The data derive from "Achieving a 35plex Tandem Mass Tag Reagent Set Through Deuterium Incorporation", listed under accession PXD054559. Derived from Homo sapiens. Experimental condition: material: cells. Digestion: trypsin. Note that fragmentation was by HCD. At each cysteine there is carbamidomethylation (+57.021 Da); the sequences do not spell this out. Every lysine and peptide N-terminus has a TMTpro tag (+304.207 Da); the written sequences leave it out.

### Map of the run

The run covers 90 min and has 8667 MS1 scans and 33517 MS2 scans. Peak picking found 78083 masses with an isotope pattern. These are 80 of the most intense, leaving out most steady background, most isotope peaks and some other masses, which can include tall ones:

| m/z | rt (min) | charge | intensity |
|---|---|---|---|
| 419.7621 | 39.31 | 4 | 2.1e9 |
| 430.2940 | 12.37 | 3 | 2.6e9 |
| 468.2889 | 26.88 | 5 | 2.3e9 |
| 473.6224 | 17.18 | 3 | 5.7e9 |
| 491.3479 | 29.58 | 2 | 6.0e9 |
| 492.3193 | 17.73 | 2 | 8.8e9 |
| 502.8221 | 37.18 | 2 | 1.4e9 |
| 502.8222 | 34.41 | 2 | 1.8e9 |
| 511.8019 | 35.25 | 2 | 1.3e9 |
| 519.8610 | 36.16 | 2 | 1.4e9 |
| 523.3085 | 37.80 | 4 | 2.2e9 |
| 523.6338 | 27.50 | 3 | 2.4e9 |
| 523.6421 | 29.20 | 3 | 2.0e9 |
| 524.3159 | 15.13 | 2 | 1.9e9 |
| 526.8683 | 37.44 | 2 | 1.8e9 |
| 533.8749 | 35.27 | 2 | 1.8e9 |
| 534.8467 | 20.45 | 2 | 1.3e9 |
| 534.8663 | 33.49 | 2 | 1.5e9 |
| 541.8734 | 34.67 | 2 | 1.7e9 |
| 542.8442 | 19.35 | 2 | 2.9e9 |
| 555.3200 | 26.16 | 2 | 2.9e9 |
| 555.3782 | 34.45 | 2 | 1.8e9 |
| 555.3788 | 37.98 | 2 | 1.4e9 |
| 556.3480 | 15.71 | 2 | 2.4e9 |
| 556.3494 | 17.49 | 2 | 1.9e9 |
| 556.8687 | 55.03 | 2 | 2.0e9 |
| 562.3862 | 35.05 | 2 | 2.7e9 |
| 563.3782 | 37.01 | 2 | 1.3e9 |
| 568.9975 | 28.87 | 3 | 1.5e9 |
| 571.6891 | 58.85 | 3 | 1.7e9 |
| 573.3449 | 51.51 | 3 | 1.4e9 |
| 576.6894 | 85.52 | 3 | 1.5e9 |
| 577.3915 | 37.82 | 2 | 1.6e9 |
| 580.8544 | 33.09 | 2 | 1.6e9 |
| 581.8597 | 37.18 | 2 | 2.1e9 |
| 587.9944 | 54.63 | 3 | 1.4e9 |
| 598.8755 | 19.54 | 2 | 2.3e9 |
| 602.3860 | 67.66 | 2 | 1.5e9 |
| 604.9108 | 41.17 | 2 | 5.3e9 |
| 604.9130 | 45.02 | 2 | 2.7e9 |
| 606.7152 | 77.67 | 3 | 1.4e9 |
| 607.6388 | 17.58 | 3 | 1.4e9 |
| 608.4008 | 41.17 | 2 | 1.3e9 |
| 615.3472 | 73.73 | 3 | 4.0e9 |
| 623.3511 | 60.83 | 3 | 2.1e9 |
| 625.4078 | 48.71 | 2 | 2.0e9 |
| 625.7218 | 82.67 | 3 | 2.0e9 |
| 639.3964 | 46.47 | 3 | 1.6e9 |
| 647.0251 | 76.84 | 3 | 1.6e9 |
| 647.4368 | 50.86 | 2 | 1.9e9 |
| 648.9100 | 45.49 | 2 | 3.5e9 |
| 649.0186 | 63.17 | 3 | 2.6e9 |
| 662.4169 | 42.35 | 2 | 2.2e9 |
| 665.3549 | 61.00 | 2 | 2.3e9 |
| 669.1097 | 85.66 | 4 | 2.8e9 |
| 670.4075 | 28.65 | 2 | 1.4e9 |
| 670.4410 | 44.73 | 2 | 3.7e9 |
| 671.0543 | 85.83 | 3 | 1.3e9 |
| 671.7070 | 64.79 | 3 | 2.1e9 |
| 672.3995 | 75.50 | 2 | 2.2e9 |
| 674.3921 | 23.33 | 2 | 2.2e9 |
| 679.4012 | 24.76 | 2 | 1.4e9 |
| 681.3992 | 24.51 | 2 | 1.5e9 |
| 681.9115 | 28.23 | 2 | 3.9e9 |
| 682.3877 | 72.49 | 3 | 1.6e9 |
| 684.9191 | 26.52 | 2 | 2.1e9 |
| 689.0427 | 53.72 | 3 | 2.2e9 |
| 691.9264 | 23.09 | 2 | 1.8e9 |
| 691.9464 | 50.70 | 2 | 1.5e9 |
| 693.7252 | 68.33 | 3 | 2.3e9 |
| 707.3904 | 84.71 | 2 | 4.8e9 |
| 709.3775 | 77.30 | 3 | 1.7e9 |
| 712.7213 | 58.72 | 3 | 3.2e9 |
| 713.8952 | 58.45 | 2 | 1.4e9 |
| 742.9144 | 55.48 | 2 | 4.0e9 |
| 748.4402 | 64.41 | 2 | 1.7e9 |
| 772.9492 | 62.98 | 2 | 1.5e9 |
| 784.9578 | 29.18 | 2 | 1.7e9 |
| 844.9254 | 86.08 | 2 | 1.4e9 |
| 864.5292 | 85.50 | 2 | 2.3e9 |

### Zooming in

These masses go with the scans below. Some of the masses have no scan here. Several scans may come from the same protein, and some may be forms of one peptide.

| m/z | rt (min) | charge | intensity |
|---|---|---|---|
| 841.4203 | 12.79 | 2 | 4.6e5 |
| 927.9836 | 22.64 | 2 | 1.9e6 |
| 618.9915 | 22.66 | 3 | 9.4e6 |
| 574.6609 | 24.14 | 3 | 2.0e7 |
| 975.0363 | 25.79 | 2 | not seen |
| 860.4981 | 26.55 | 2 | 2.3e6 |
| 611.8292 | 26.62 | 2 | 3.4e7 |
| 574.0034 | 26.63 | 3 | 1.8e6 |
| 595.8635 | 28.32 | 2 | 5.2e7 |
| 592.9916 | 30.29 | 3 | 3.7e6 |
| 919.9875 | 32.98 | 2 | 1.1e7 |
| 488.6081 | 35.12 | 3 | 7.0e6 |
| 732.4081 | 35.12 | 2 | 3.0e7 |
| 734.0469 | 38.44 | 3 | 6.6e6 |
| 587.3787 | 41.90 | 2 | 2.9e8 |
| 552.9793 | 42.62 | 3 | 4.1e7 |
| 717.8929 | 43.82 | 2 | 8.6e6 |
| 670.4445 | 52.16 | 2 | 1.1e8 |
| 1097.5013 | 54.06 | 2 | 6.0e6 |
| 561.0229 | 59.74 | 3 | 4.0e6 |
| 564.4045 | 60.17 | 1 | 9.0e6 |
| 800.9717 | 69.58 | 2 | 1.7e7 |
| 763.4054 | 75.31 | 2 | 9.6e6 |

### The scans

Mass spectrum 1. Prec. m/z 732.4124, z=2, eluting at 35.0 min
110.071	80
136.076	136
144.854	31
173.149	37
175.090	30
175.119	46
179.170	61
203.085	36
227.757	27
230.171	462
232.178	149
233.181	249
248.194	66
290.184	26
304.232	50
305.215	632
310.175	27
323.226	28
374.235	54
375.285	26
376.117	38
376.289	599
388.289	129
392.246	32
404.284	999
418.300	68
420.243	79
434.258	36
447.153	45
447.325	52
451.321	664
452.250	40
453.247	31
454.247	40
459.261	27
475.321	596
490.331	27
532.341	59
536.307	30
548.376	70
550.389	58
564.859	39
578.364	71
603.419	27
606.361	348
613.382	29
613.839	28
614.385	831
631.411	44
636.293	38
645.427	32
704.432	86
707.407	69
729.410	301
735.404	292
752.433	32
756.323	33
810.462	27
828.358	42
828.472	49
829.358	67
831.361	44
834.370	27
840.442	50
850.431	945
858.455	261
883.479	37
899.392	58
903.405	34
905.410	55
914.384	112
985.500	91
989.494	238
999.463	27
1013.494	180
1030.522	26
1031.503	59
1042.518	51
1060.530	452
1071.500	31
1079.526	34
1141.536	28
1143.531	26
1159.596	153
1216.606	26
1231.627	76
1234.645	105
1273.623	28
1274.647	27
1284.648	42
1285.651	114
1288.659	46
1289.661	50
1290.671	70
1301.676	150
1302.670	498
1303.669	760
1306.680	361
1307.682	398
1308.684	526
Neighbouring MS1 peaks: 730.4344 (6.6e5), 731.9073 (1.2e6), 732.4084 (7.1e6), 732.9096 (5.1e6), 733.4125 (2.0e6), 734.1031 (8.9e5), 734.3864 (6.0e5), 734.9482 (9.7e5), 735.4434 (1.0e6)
Proposed sequence: VAMEDYK (probable)
Peak assignments: immonium Y (136.076), internal AM-CO (175.090), internal AM (203.085), tag ion (305.215), internal MED (376.117), a1 (376.289), b1 (404.284), internal AMED (447.153), a2 (447.325), y1 (451.321), b2 (475.321), a3 (578.364), b3 (606.361), y2 (614.385), a4 (707.407), y3 (729.410), b4 (735.404), y4-H2O (840.442), b5 (850.431), y4 (858.455), a6 (985.500), y5 (989.494), b6 (1013.494), y6-H2O (1042.518), y6 (1060.530)

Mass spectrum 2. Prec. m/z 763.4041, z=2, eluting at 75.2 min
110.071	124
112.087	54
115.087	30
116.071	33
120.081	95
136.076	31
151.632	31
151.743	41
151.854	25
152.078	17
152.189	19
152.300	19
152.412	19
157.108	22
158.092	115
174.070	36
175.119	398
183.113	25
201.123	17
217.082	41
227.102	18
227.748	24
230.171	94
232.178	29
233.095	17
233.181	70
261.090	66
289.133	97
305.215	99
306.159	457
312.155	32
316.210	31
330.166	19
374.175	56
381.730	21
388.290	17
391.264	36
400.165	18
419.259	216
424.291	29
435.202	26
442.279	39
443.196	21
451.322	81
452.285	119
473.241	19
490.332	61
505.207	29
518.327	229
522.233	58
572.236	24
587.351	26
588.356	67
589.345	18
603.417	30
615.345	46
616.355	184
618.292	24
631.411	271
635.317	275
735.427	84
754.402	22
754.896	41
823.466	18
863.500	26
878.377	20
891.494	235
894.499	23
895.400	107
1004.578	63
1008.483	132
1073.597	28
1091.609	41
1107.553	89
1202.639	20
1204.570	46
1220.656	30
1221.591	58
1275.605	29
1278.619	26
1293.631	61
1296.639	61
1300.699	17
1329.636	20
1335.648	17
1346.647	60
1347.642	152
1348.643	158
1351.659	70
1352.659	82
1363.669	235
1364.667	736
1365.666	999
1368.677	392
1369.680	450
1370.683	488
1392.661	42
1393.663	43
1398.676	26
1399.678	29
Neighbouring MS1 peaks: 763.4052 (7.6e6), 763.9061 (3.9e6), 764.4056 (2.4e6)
Proposed sequence: NVIMELSEMR (secure)
Peak assignments: immonium R-NH3 (112.087), y1-H2O (157.108), y1-NH3 (158.092), y1 (175.119), y2-NH3 (289.133), tag ion (305.215), y2 (306.159), internal ELS-H2O (312.155), internal ELS (330.166), y6-NH3^2+ (374.175), a1 (391.264), b1 (419.259), y3 (435.202), internal VIME (473.241), a2 (490.332), y4-NH3 (505.207), b2 (518.327), y4 (522.233), a3 (603.417), y5-NH3 (618.292), b3 (631.411), y5 (635.317), parent-H2O^2+ (754.402), parent-NH3^2+ (754.896), a5 (863.500), y7-NH3 (878.377), b5 (891.494), y7 (895.400), b6 (1004.578), y8 (1008.483), b7-H2O (1073.597), b7 (1091.609), y9 (1107.553), b8-H2O (1202.639), b8 (1220.656)

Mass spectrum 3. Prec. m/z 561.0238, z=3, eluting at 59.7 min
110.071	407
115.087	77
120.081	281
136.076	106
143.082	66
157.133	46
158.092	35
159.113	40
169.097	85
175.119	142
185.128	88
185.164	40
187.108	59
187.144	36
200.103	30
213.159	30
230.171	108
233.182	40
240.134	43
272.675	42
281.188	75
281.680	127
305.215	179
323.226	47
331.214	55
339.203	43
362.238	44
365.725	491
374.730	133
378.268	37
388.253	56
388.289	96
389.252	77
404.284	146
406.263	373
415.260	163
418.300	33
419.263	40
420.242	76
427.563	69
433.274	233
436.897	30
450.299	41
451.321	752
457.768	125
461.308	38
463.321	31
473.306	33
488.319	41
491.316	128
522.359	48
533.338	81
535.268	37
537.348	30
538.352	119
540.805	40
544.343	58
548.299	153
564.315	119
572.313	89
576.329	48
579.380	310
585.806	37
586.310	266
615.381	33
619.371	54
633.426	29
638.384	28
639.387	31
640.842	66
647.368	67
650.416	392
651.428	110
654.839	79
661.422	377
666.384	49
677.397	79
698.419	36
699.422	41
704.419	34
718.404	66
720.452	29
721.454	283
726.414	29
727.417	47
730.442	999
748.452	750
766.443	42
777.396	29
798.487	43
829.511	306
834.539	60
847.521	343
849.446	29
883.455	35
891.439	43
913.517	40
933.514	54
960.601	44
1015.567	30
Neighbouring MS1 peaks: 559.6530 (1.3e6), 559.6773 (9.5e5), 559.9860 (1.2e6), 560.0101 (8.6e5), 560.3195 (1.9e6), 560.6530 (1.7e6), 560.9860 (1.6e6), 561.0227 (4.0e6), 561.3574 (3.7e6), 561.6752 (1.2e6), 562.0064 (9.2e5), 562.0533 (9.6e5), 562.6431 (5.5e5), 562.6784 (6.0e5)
Proposed sequence: VSAVSVLAAQK (secure)
Peak assignments: internal AA-CO (115.087), internal AA (143.082), internal LA-CO (157.133), internal VS-CO (159.113), internal VS-H2O (169.097), internal LA (185.128), internal VL-CO (185.164), internal VS (187.108), internal AQ (200.103), internal VL (213.159), y2-NH3^2+ (281.680), tag ion (305.215), b1 (404.284), y1 (451.321), a2 (463.321), b2-H2O (473.306), b2 (491.316), b3-H2O (544.343), y2 (579.380), a4 (633.426), y10^2+ (639.387), y3 (650.416), b4 (661.422), y4 (721.454), b5-H2O (730.442), b5 (748.452), b6-H2O (829.511), y5 (834.539), b6 (847.521), b7 (960.601)

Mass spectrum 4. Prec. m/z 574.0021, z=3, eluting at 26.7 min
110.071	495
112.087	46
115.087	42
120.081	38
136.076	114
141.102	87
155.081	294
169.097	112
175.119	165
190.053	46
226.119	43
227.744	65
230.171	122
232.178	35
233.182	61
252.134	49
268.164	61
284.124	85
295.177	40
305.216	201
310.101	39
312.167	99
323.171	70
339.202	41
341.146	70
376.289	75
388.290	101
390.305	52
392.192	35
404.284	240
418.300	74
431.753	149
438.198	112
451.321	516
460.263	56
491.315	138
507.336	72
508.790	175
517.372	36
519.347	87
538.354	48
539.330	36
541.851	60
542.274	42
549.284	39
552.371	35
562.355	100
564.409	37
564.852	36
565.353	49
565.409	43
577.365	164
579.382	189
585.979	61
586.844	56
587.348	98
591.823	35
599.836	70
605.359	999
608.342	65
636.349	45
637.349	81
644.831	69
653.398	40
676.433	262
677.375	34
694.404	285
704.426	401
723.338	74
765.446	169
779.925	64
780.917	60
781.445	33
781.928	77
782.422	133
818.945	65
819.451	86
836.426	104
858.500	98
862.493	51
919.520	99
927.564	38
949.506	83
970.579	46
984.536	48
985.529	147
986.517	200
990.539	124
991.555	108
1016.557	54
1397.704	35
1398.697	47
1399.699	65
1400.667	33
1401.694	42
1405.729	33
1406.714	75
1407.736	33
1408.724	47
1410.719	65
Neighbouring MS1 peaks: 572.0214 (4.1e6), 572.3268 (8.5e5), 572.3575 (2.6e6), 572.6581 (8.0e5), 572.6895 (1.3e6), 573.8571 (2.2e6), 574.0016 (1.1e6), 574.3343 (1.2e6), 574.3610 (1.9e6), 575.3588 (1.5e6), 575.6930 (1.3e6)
Proposed sequence: VSNVPGPADQK (secure)
Peak assignments: internal GPA (226.119), internal PGP (252.134), internal PAD (284.124), tag ion (305.216), internal PGPA (323.171), internal GPAD (341.146), a1 (376.289), b1 (404.284), y5^2+ (431.753), internal PGPAD (438.198), y1 (451.321), y6^2+ (460.263), b2 (491.315), y7^2+ (508.790), y2-NH3 (562.355), a3 (577.365), y2 (579.382), b3-H2O (587.348), b3 (605.359), a4 (676.433), y3-NH3 (677.375), y3 (694.404), b4 (704.426), y4 (765.446), b6 (858.500), y5 (862.493), y6 (919.520)

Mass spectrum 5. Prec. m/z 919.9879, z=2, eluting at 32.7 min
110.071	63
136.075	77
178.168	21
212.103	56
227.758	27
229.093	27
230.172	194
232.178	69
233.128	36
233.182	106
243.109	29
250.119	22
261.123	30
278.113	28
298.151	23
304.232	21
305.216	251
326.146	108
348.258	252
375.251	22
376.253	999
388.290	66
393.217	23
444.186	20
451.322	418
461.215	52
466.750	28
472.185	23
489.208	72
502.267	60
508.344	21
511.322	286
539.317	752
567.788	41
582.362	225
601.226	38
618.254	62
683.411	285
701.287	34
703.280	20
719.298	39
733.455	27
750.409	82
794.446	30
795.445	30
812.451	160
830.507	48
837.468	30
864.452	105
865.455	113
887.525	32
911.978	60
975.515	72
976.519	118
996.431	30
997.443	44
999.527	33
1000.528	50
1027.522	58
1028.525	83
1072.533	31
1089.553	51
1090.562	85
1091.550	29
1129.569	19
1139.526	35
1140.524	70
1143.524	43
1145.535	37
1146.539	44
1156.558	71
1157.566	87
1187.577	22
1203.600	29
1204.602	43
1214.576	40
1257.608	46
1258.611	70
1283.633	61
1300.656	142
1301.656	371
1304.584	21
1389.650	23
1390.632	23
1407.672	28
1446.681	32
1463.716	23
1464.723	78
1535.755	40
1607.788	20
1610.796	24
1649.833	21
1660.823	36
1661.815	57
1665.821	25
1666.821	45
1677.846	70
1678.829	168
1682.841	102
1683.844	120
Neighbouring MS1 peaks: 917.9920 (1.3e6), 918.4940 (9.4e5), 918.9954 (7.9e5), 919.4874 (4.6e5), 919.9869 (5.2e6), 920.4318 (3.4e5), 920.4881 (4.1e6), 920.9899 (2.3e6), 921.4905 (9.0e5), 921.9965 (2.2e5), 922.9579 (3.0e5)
Proposed sequence: AYPNNYETMK (secure)
Peak assignments: immonium Y (136.075), internal PN (212.103), internal NN (229.093), internal YP-CO (233.128), internal NY-CO (250.119), internal YP (261.123), internal NY (278.113), tag ion (305.216), internal PNN (326.146), a1 (348.258), b1 (376.253), y1 (451.322), internal YPNN (489.208), a2 (511.322), b2 (539.317), y2 (582.362), internal PNNYE (618.254), y3 (683.411), internal PNNYET (719.298), b4 (750.409), y4-H2O (794.446), y4-H2O 13C (795.445), y4 (812.451), b5 (864.452), b5 13C (865.455), y5 (975.515), a6 (999.527), b6 (1027.522), y6-NH3 (1072.533), y6 (1089.553), b7-NH3 (1139.526), b7 (1156.558), b7 13C (1157.566), y7 (1203.600), b8 (1257.608), b8 13C (1258.611), y8-NH3 (1283.633), y8 (1300.656), y9-NH3 (1446.681), y9 (1463.716)

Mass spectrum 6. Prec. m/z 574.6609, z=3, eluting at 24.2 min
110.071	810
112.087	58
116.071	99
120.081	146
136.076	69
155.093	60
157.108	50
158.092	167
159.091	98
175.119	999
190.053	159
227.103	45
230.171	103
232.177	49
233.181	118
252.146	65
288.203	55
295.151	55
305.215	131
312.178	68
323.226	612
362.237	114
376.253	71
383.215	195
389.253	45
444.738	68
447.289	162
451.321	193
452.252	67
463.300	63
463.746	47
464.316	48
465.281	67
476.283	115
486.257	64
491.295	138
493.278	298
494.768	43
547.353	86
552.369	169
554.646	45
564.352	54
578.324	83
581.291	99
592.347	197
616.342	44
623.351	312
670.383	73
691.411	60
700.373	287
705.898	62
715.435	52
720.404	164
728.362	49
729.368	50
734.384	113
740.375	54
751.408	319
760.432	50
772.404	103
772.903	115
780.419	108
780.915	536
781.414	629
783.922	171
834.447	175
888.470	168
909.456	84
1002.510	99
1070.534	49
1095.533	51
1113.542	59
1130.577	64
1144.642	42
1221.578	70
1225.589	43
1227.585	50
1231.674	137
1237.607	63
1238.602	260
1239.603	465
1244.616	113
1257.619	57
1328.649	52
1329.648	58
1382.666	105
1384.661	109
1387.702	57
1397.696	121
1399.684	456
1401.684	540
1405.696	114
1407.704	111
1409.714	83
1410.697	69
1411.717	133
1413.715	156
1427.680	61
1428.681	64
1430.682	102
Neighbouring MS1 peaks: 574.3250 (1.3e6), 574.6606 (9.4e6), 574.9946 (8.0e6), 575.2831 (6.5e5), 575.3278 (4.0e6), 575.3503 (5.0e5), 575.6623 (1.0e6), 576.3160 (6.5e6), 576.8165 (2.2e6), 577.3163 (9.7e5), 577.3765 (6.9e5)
Proposed sequence: no peptide assigned

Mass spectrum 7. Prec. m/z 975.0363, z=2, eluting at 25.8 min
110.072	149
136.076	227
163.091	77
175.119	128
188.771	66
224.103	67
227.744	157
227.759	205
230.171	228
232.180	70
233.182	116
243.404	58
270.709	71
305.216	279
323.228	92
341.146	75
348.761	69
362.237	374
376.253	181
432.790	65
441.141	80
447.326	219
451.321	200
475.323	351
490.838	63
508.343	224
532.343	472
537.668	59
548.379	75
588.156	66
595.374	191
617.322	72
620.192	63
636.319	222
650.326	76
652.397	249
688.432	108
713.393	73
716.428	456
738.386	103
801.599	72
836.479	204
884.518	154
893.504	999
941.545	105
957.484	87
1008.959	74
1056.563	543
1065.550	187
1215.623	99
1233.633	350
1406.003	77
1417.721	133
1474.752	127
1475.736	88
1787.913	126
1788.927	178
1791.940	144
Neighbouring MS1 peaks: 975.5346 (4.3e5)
Proposed sequence: GLGPSPAGDGPSGSGK (secure)
Peak assignments: tag ion (305.216), internal PAGD (341.146), b1 (362.237), a2 (447.326), y1 (451.321), b2 (475.323), y2 (508.343), b3 (532.343), y3 (595.374), y11^2+ (617.322), y4 (652.397), a5 (688.432), b5 (716.428), y6 (836.479), b7 (884.518), y7 (893.504), b8 (941.545), b9 (1056.563), y9 (1065.550), y11-H2O (1215.623), y11 (1233.633), y13 (1417.721), y14 (1474.752)

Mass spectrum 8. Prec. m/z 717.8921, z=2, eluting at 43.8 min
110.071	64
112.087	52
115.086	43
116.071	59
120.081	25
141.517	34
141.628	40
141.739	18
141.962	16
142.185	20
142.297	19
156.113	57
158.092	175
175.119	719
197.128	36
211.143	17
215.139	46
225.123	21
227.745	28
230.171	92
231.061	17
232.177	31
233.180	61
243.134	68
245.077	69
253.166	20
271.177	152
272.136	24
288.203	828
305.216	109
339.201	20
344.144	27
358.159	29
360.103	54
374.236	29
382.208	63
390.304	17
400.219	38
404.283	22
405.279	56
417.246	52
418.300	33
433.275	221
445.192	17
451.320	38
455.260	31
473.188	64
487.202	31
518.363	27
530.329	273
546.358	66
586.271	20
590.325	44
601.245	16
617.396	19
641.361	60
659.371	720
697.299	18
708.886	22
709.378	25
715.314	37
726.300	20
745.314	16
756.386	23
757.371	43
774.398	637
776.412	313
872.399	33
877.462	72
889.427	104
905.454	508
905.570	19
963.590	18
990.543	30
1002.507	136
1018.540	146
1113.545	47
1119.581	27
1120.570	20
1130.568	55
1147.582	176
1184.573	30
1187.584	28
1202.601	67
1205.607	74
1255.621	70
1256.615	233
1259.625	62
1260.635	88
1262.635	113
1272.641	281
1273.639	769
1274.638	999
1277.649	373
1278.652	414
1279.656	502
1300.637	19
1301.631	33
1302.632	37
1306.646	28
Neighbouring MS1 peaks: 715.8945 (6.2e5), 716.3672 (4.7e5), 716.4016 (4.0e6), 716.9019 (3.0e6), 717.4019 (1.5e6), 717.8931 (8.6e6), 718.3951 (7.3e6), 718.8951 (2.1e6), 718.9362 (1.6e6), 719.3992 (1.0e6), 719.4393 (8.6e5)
Proposed sequence: QLDDEIELR (secure)
Peak assignments: immonium R-NH3 (112.087), y1-NH3 (158.092), y1 (175.119), internal EI-CO (215.139), internal EI-H2O (225.123), internal DD (231.061), internal EI (243.134), internal DE (245.077), y2-NH3 (271.177), y2 (288.203), tag ion (305.216), internal LDD (344.144), internal DEI (358.159), internal DDE (360.103), y3-NH3 (400.219), a1 (405.279), y3 (417.246), b1 (433.275), internal LDDE (473.188), internal DEIE (487.202), a2 (518.363), y4 (530.329), b2 (546.358), y5-H2O (641.361), y5 (659.371), parent-H2O^2+ (708.886), parent-NH3^2+ (709.378), y6-H2O (756.386), y6-NH3 (757.371), y6 (774.398), b4 (776.412), y7-NH3 (872.399), a5 (877.462), y7 (889.427), b5 (905.454), a6 (990.543), y8 (1002.507), b6 (1018.540), a7 (1119.581), b7 (1147.582)

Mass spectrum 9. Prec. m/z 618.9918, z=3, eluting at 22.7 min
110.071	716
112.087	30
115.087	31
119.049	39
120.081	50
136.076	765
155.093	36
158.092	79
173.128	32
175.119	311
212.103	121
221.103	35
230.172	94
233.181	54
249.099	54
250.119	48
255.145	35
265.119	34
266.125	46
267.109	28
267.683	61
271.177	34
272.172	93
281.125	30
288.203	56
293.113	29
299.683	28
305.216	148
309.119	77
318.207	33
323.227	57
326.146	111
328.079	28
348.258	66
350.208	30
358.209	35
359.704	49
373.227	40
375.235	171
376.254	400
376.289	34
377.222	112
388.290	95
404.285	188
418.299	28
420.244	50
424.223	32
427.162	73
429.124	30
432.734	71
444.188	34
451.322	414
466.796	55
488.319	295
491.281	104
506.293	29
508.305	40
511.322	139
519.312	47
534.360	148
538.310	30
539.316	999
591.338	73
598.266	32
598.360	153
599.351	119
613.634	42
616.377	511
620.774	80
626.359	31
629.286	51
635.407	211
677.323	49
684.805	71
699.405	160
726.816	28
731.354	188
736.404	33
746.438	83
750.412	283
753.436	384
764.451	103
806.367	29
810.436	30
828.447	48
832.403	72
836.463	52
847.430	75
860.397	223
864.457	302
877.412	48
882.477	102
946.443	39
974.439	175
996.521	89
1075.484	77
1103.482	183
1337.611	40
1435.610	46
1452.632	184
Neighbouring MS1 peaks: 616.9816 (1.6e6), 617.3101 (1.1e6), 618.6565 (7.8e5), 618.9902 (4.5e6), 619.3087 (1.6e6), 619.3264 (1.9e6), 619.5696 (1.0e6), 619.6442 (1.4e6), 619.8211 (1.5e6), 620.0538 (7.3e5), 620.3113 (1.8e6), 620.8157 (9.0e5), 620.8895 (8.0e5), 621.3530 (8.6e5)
Against scan 5, this peptide measures about 15.99 Da heavier. The peaks in common include that scan's b1, b2, b4, b5 and y1. Shifted by that mass: that scan's y2 to 598.360, y3 to 699.405, y4 to 828.447.
Proposed sequence: AYPNNYETM[Oxidation]K (secure)
Peak assignments: immonium Y (136.076), y2-CH4SO^2+ (267.683), y2^2+ (299.683), tag ion (305.216), y3-CH4SO^2+ (318.207), internal PNN (326.146), a1 (348.258), y3^2+ (350.208), b1 (376.254), y1 (451.322), a2 (511.322), y2-CH4SO (534.360), b2 (539.316), y2 (598.360), y3-CH4SO (635.407), y3 (699.405), y9-H2O^2+ (731.354), b4 (750.412), y4-CH4SO (764.451), y4-H2O (810.436), y4 (828.447), a5 (836.463), b5-NH3 (847.430), b5 (864.457)

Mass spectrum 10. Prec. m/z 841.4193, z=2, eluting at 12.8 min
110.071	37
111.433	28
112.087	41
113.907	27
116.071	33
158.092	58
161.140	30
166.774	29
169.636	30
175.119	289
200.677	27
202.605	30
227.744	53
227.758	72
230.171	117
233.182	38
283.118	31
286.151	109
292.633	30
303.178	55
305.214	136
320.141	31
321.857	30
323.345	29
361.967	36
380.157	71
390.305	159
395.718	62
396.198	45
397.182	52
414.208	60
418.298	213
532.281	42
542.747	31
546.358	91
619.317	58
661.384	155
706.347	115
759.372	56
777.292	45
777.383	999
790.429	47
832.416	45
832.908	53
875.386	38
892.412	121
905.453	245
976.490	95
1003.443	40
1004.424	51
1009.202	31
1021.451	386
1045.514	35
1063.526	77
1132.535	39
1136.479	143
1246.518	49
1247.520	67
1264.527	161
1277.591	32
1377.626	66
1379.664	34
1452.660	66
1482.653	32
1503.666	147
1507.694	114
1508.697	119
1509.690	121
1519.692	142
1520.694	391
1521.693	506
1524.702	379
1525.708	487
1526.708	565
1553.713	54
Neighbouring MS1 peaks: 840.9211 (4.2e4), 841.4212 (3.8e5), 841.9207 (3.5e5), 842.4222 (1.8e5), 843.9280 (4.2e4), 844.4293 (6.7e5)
Proposed sequence: LQDEDASSTQQR (secure)
Peak assignments: immonium R-NH3 (112.087), y1-NH3 (158.092), y1 (175.119), y2-NH3 (286.151), y2 (303.178), tag ion (305.214), a1 (390.305), y3-NH3 (414.208), b1 (418.298), y4 (532.281), b2 (546.358), y5 (619.317), b3 (661.384), y6 (706.347), y7-H2O (759.372), y7 (777.383), b4 (790.429), parent-H2O^2+ (832.416), parent-NH3^2+ (832.908), y8-NH3 (875.386), y8 (892.412), b5 (905.453), b6 (976.490), y9-H2O (1003.443), y9-NH3 (1004.424), y9 (1021.451), b7-H2O (1045.514), b7 (1063.526), b8-H2O (1132.535), y10 (1136.479), y11-H2O (1246.518), y11-NH3 (1247.520), y11 (1264.527), b10 (1379.664)

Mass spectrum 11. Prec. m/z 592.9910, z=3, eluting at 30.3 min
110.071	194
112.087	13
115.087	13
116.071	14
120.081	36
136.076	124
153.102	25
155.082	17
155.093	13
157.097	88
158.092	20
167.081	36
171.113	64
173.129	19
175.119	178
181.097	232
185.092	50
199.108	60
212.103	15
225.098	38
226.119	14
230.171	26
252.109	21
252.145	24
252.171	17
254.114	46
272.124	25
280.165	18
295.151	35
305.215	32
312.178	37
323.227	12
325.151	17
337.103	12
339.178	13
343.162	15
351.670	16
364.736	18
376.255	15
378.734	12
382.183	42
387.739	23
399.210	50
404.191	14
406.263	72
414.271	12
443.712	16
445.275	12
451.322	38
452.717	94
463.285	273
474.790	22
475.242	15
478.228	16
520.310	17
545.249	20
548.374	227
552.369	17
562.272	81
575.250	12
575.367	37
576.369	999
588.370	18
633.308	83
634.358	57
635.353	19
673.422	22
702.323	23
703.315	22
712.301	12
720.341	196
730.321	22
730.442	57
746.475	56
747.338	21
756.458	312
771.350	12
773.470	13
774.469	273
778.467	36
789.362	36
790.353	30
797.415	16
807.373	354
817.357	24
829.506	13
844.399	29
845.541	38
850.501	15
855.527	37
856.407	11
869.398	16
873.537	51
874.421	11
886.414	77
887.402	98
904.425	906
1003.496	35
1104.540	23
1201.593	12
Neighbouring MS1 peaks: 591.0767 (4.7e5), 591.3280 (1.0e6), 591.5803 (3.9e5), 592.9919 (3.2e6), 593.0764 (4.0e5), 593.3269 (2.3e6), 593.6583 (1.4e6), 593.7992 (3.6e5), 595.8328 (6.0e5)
Proposed sequence: TGLPTVPSSAYSHR (secure)
Peak assignments: immonium H (110.071), immonium R-NH3 (112.087), immonium Y (136.076), internal PS-CO (157.097), y1-NH3 (158.092), internal PS-H2O (167.081), internal GL (171.113), y1 (175.119), internal PT-H2O (181.097), internal PS (185.092), internal PT (199.108), internal SH (225.098), internal PSS-H2O (254.114), internal PSS (272.124), y2-NH3 (295.151), tag ion (305.215), y2 (312.178), internal PSSA (343.162), y6-H2O^2+ (351.670), y3-NH3 (382.183), y3 (399.210), y7^2+ (404.191), b1 (406.263), y8-H2O^2+ (443.712), b2-H2O (445.275), y8^2+ (452.717), b2 (463.285), y4-NH3 (545.249), a3 (548.374), y4 (562.272), b3 (576.369), y5 (633.308), b4 (673.422), y6-NH3 (703.315), y6 (720.341), a5 (746.475), b5-H2O (756.458), b5 (774.469), y7-H2O (789.362), y7-NH3 (790.353), y7 (807.373), a6 (845.541), b6-H2O (855.527), b6 (873.537), y8-H2O (886.414), y8-NH3 (887.402), y8 (904.425), y9 (1003.496), y10 (1104.540), y11 (1201.593)

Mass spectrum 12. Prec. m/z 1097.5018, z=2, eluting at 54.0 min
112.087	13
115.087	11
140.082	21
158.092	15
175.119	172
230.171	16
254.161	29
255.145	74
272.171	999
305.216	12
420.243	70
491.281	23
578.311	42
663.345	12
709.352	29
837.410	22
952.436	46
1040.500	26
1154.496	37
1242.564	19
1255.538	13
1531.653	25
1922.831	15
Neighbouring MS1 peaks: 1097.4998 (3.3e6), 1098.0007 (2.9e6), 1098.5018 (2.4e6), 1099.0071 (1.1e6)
Proposed sequence: DASMQDSDTFEIYDPR (secure)
Peak assignments: immonium R-NH3 (112.087), y1-NH3 (158.092), y1 (175.119), y2-H2O (254.161), y2-NH3 (255.145), y2 (272.171), tag ion (305.216), b1 (420.243), b2 (491.281), b3 (578.311), y5 (663.345), b4 (709.352), b5 (837.410), b6 (952.436), y8 (1040.500), b8 (1154.496), y10 (1242.564), b9 (1255.538), b11 (1531.653), b14 (1922.831)

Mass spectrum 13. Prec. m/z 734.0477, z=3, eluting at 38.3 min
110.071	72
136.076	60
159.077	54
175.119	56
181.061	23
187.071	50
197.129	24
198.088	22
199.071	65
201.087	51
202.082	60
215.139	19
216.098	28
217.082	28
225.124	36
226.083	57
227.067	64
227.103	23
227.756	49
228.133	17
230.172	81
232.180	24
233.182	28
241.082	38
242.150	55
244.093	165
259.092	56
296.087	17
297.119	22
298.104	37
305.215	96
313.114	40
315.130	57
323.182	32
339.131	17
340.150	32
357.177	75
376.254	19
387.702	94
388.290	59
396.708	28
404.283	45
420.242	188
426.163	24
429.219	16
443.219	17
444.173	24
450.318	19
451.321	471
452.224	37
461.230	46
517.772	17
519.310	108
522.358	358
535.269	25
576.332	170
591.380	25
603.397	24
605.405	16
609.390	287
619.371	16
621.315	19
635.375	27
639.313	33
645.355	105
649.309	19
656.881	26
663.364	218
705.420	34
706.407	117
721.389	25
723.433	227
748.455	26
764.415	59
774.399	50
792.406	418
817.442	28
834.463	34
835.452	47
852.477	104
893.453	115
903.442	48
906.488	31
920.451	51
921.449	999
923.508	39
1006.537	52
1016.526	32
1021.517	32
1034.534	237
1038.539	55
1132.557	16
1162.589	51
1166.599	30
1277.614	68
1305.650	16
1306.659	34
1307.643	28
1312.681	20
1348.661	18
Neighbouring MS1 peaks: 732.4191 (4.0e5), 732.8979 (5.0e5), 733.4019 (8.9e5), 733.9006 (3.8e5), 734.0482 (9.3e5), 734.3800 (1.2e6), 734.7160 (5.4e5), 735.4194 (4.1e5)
Proposed sequence: DVGSEEIQDAENSAK (secure)
Peak assignments: internal SA (159.077), internal DA (187.071), internal SE-H2O (199.071), internal AE (201.087), internal NS (202.082), internal QD-CO (216.098), internal SE (217.082), internal EE-H2O (241.082), internal IQ (242.150), internal QD (244.093), internal EE (259.092), tag ion (305.215), internal QDA (315.130), internal IQD (357.177), b1 (420.242), internal QDAE (444.173), y1 (451.321), b2 (519.310), y2 (522.358), b3 (576.332), y3-H2O (591.380), y3 (609.390), b4-H2O (645.355), b4 (663.364), y4-H2O (705.420), y4-NH3 (706.407), y4 (723.433), a5 (764.415), b5-H2O (774.399), b5 (792.406), y5-H2O (834.463), y5-NH3 (835.452), y5 (852.477), a6 (893.453), b6-H2O (903.442), y6-NH3 (906.488), b6 (921.449), y6 (923.508), a7 (1006.537), b7-H2O (1016.526), y7-NH3 (1021.517), b7 (1034.534), y7 (1038.539), b8 (1162.589), y8 (1166.599), b9 (1277.614), b10 (1348.661)

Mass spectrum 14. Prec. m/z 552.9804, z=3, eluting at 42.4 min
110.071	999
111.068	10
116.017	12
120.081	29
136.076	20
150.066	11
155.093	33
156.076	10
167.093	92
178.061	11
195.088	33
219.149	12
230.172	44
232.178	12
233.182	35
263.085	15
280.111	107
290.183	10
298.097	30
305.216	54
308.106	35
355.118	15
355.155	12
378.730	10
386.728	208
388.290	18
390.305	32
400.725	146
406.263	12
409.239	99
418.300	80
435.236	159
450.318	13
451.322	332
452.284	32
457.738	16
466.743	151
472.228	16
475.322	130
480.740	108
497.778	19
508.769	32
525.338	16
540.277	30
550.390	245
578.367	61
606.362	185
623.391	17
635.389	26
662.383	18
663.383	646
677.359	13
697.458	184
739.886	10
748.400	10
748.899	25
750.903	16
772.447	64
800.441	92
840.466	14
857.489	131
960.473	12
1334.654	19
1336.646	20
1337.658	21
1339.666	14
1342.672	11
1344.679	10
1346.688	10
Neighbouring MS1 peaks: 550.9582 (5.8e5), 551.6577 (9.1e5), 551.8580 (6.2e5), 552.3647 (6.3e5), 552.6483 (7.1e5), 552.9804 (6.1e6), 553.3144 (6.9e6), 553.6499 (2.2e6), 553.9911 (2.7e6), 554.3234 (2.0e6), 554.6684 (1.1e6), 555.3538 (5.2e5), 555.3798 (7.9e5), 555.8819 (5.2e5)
Proposed sequence: LGMGHCFVK (secure)
Peak assignments: immonium H (110.071), immonium F (120.081), internal GH-CO (167.093), internal GH (195.088), internal CF-CO (280.111), internal HC (298.097), tag ion (305.216), internal CF (308.106), internal GHC (355.118), a1 (390.305), b5^2+ (400.725), b1 (418.300), y1 (451.322), b2 (475.322), b6^2+ (480.740), y5^2+ (497.778), y2 (550.390), a3 (578.367), b3 (606.362), a4 (635.389), b4 (663.383), y3 (697.458), a5 (772.447), b5 (800.441), y4-NH3 (840.466), y4 (857.489), b6 (960.473)

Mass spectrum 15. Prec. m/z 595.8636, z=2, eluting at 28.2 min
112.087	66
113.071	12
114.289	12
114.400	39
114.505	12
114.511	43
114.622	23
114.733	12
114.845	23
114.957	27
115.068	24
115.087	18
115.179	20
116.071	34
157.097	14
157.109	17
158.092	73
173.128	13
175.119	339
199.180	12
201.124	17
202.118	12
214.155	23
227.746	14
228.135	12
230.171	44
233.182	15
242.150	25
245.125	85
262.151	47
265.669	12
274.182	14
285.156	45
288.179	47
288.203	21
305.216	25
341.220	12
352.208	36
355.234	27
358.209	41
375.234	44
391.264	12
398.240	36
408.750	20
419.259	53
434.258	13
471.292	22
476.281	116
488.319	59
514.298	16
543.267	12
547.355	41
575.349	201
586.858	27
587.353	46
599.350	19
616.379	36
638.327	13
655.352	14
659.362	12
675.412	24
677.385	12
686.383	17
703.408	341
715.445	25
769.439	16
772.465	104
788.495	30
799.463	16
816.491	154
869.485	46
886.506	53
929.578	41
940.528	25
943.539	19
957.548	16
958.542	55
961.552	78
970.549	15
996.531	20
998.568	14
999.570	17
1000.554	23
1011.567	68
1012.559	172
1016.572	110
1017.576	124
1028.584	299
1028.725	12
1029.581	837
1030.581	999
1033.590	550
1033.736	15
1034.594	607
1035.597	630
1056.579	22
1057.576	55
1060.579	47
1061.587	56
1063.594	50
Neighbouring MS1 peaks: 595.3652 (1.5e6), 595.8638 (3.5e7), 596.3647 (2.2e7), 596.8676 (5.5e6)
Proposed sequence: NGVQLLSR (secure)
Peak assignments: immonium R-NH3 (112.087), y1-H2O (157.109), y1-NH3 (158.092), y1 (175.119), y2-NH3 (245.125), y2 (262.151), internal GVQ (285.156), tag ion (305.216), internal VQL (341.220), internal QLL (355.234), y3-NH3 (358.209), y3 (375.234), a1 (391.264), internal GVQL (398.240), b1 (419.259), y4-NH3 (471.292), b2 (476.281), y4 (488.319), a3 (547.355), b3 (575.349), parent-H2O^2+ (586.858), parent-NH3^2+ (587.353), y5-NH3 (599.350), y5 (616.379), a4 (675.412), b4-NH3 (686.383), b4 (703.408), y6 (715.445), y7 (772.465), a5 (788.495), b5-NH3 (799.463), b5 (816.491), b6 (929.578), b7-NH3 (999.570)

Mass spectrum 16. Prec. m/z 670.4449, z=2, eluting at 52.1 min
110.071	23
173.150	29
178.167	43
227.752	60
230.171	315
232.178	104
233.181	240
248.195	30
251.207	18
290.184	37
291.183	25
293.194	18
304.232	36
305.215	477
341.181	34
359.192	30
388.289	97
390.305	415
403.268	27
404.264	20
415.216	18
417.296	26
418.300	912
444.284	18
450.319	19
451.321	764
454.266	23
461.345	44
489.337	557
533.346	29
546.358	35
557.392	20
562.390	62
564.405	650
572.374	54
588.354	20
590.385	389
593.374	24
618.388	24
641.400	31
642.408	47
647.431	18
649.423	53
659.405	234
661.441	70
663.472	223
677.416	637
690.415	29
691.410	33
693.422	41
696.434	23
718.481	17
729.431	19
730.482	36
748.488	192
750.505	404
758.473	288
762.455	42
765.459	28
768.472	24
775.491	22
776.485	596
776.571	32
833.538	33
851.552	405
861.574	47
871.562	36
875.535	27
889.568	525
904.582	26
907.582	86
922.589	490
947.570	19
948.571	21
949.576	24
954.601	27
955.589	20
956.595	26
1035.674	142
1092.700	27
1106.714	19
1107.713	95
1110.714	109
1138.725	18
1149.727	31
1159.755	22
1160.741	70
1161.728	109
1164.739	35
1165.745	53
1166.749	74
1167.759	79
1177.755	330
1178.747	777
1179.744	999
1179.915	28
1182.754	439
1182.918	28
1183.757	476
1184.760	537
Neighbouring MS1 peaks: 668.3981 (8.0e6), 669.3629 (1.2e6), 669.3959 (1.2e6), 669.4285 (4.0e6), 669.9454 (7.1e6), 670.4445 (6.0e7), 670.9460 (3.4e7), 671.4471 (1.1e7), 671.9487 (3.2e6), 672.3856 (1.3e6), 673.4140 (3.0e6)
Proposed sequence: LATSVLK (secure)
Peak assignments: tag ion (305.215), internal ATSV (359.192), a1 (390.305), b1 (418.300), y1 (451.321), a2 (461.345), b2 (489.337), a3 (562.390), y2 (564.405), b3-H2O (572.374), b3 (590.385), a4 (649.423), b4-H2O (659.405), parent-H2O^2+ (661.441), y3 (663.472), b4 (677.416), a5 (748.488), y4 (750.505), b5-H2O (758.473), b5 (776.485), y5-H2O (833.538), y5 (851.552), a6 (861.574), b6-H2O (871.562), b6 (889.568), y6-H2O (904.582), y6 (922.589)

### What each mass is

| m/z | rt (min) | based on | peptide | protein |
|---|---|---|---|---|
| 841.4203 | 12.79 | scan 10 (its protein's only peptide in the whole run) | LQDEDASSTQQR | R3HDM1 (rests on one peptide) |
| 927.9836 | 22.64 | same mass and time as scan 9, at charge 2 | AYPNNYETM[Oxidation]K | CTR9 |
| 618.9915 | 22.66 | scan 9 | AYPNNYETM[Oxidation]K | CTR9 |
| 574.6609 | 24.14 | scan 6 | not assigned | - |
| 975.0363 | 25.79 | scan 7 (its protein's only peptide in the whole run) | GLGPSPAGDGPSGSGK | BAD (rests on one peptide) |
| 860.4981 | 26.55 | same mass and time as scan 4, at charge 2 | VSNVPGPADQK | ALMS1 |
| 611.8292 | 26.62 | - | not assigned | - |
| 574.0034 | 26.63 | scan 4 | VSNVPGPADQK | ALMS1 |
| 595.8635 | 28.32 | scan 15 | NGVQLLSR | CTR9 |
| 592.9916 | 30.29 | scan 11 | TGLPTVPSSAYSHR | ALMS1 |
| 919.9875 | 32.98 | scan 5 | AYPNNYETMK | CTR9 |
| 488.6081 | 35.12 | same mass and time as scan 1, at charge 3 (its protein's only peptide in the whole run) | VAMEDYK | SUGP1 (rests on one peptide) |
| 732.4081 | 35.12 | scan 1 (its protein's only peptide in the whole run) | VAMEDYK | SUGP1 (rests on one peptide) |
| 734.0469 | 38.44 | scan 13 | DVGSEEIQDAENSAK | ALMS1 |
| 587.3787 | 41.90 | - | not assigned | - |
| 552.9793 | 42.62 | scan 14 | LGMGHCFVK | CTR9 |
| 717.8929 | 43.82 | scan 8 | QLDDEIELR | CSPP1 |
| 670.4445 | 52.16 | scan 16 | LATSVLK | CTR9 |
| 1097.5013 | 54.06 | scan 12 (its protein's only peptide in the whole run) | DASMQDSDTFEIYDPR | CWC27 (rests on one peptide) |
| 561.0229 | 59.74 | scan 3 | VSAVSVLAAQK | ALMS1 |
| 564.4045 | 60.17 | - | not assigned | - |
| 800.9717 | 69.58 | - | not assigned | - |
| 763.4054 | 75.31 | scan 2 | NVIMELSEMR | CSPP1 |

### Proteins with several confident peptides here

- Scans 2 and 8: 2 peptides of Centrosome and spindle pole-associated protein 1 (CSPP1, Q1MSJ5). These scans cover residues 263-271 and 938-947 of its 1256 residues.
- Scans 3, 4, 11 and 13: 4 peptides of Centrosome-associated protein ALMS1 (ALMS1, Q8TCU4). These scans cover residues 801-814, 934-944, 1785-1795 and 2243-2257 of its 4168 residues.
- Scans 5, 9, 14, 15 and 16: 4 peptides of RNA polymerase-associated protein CTR9 homolog (CTR9, Q6PD62). These scans cover residues 202-210, 253-260, 370-379 and 764-770 of its 1173 residues.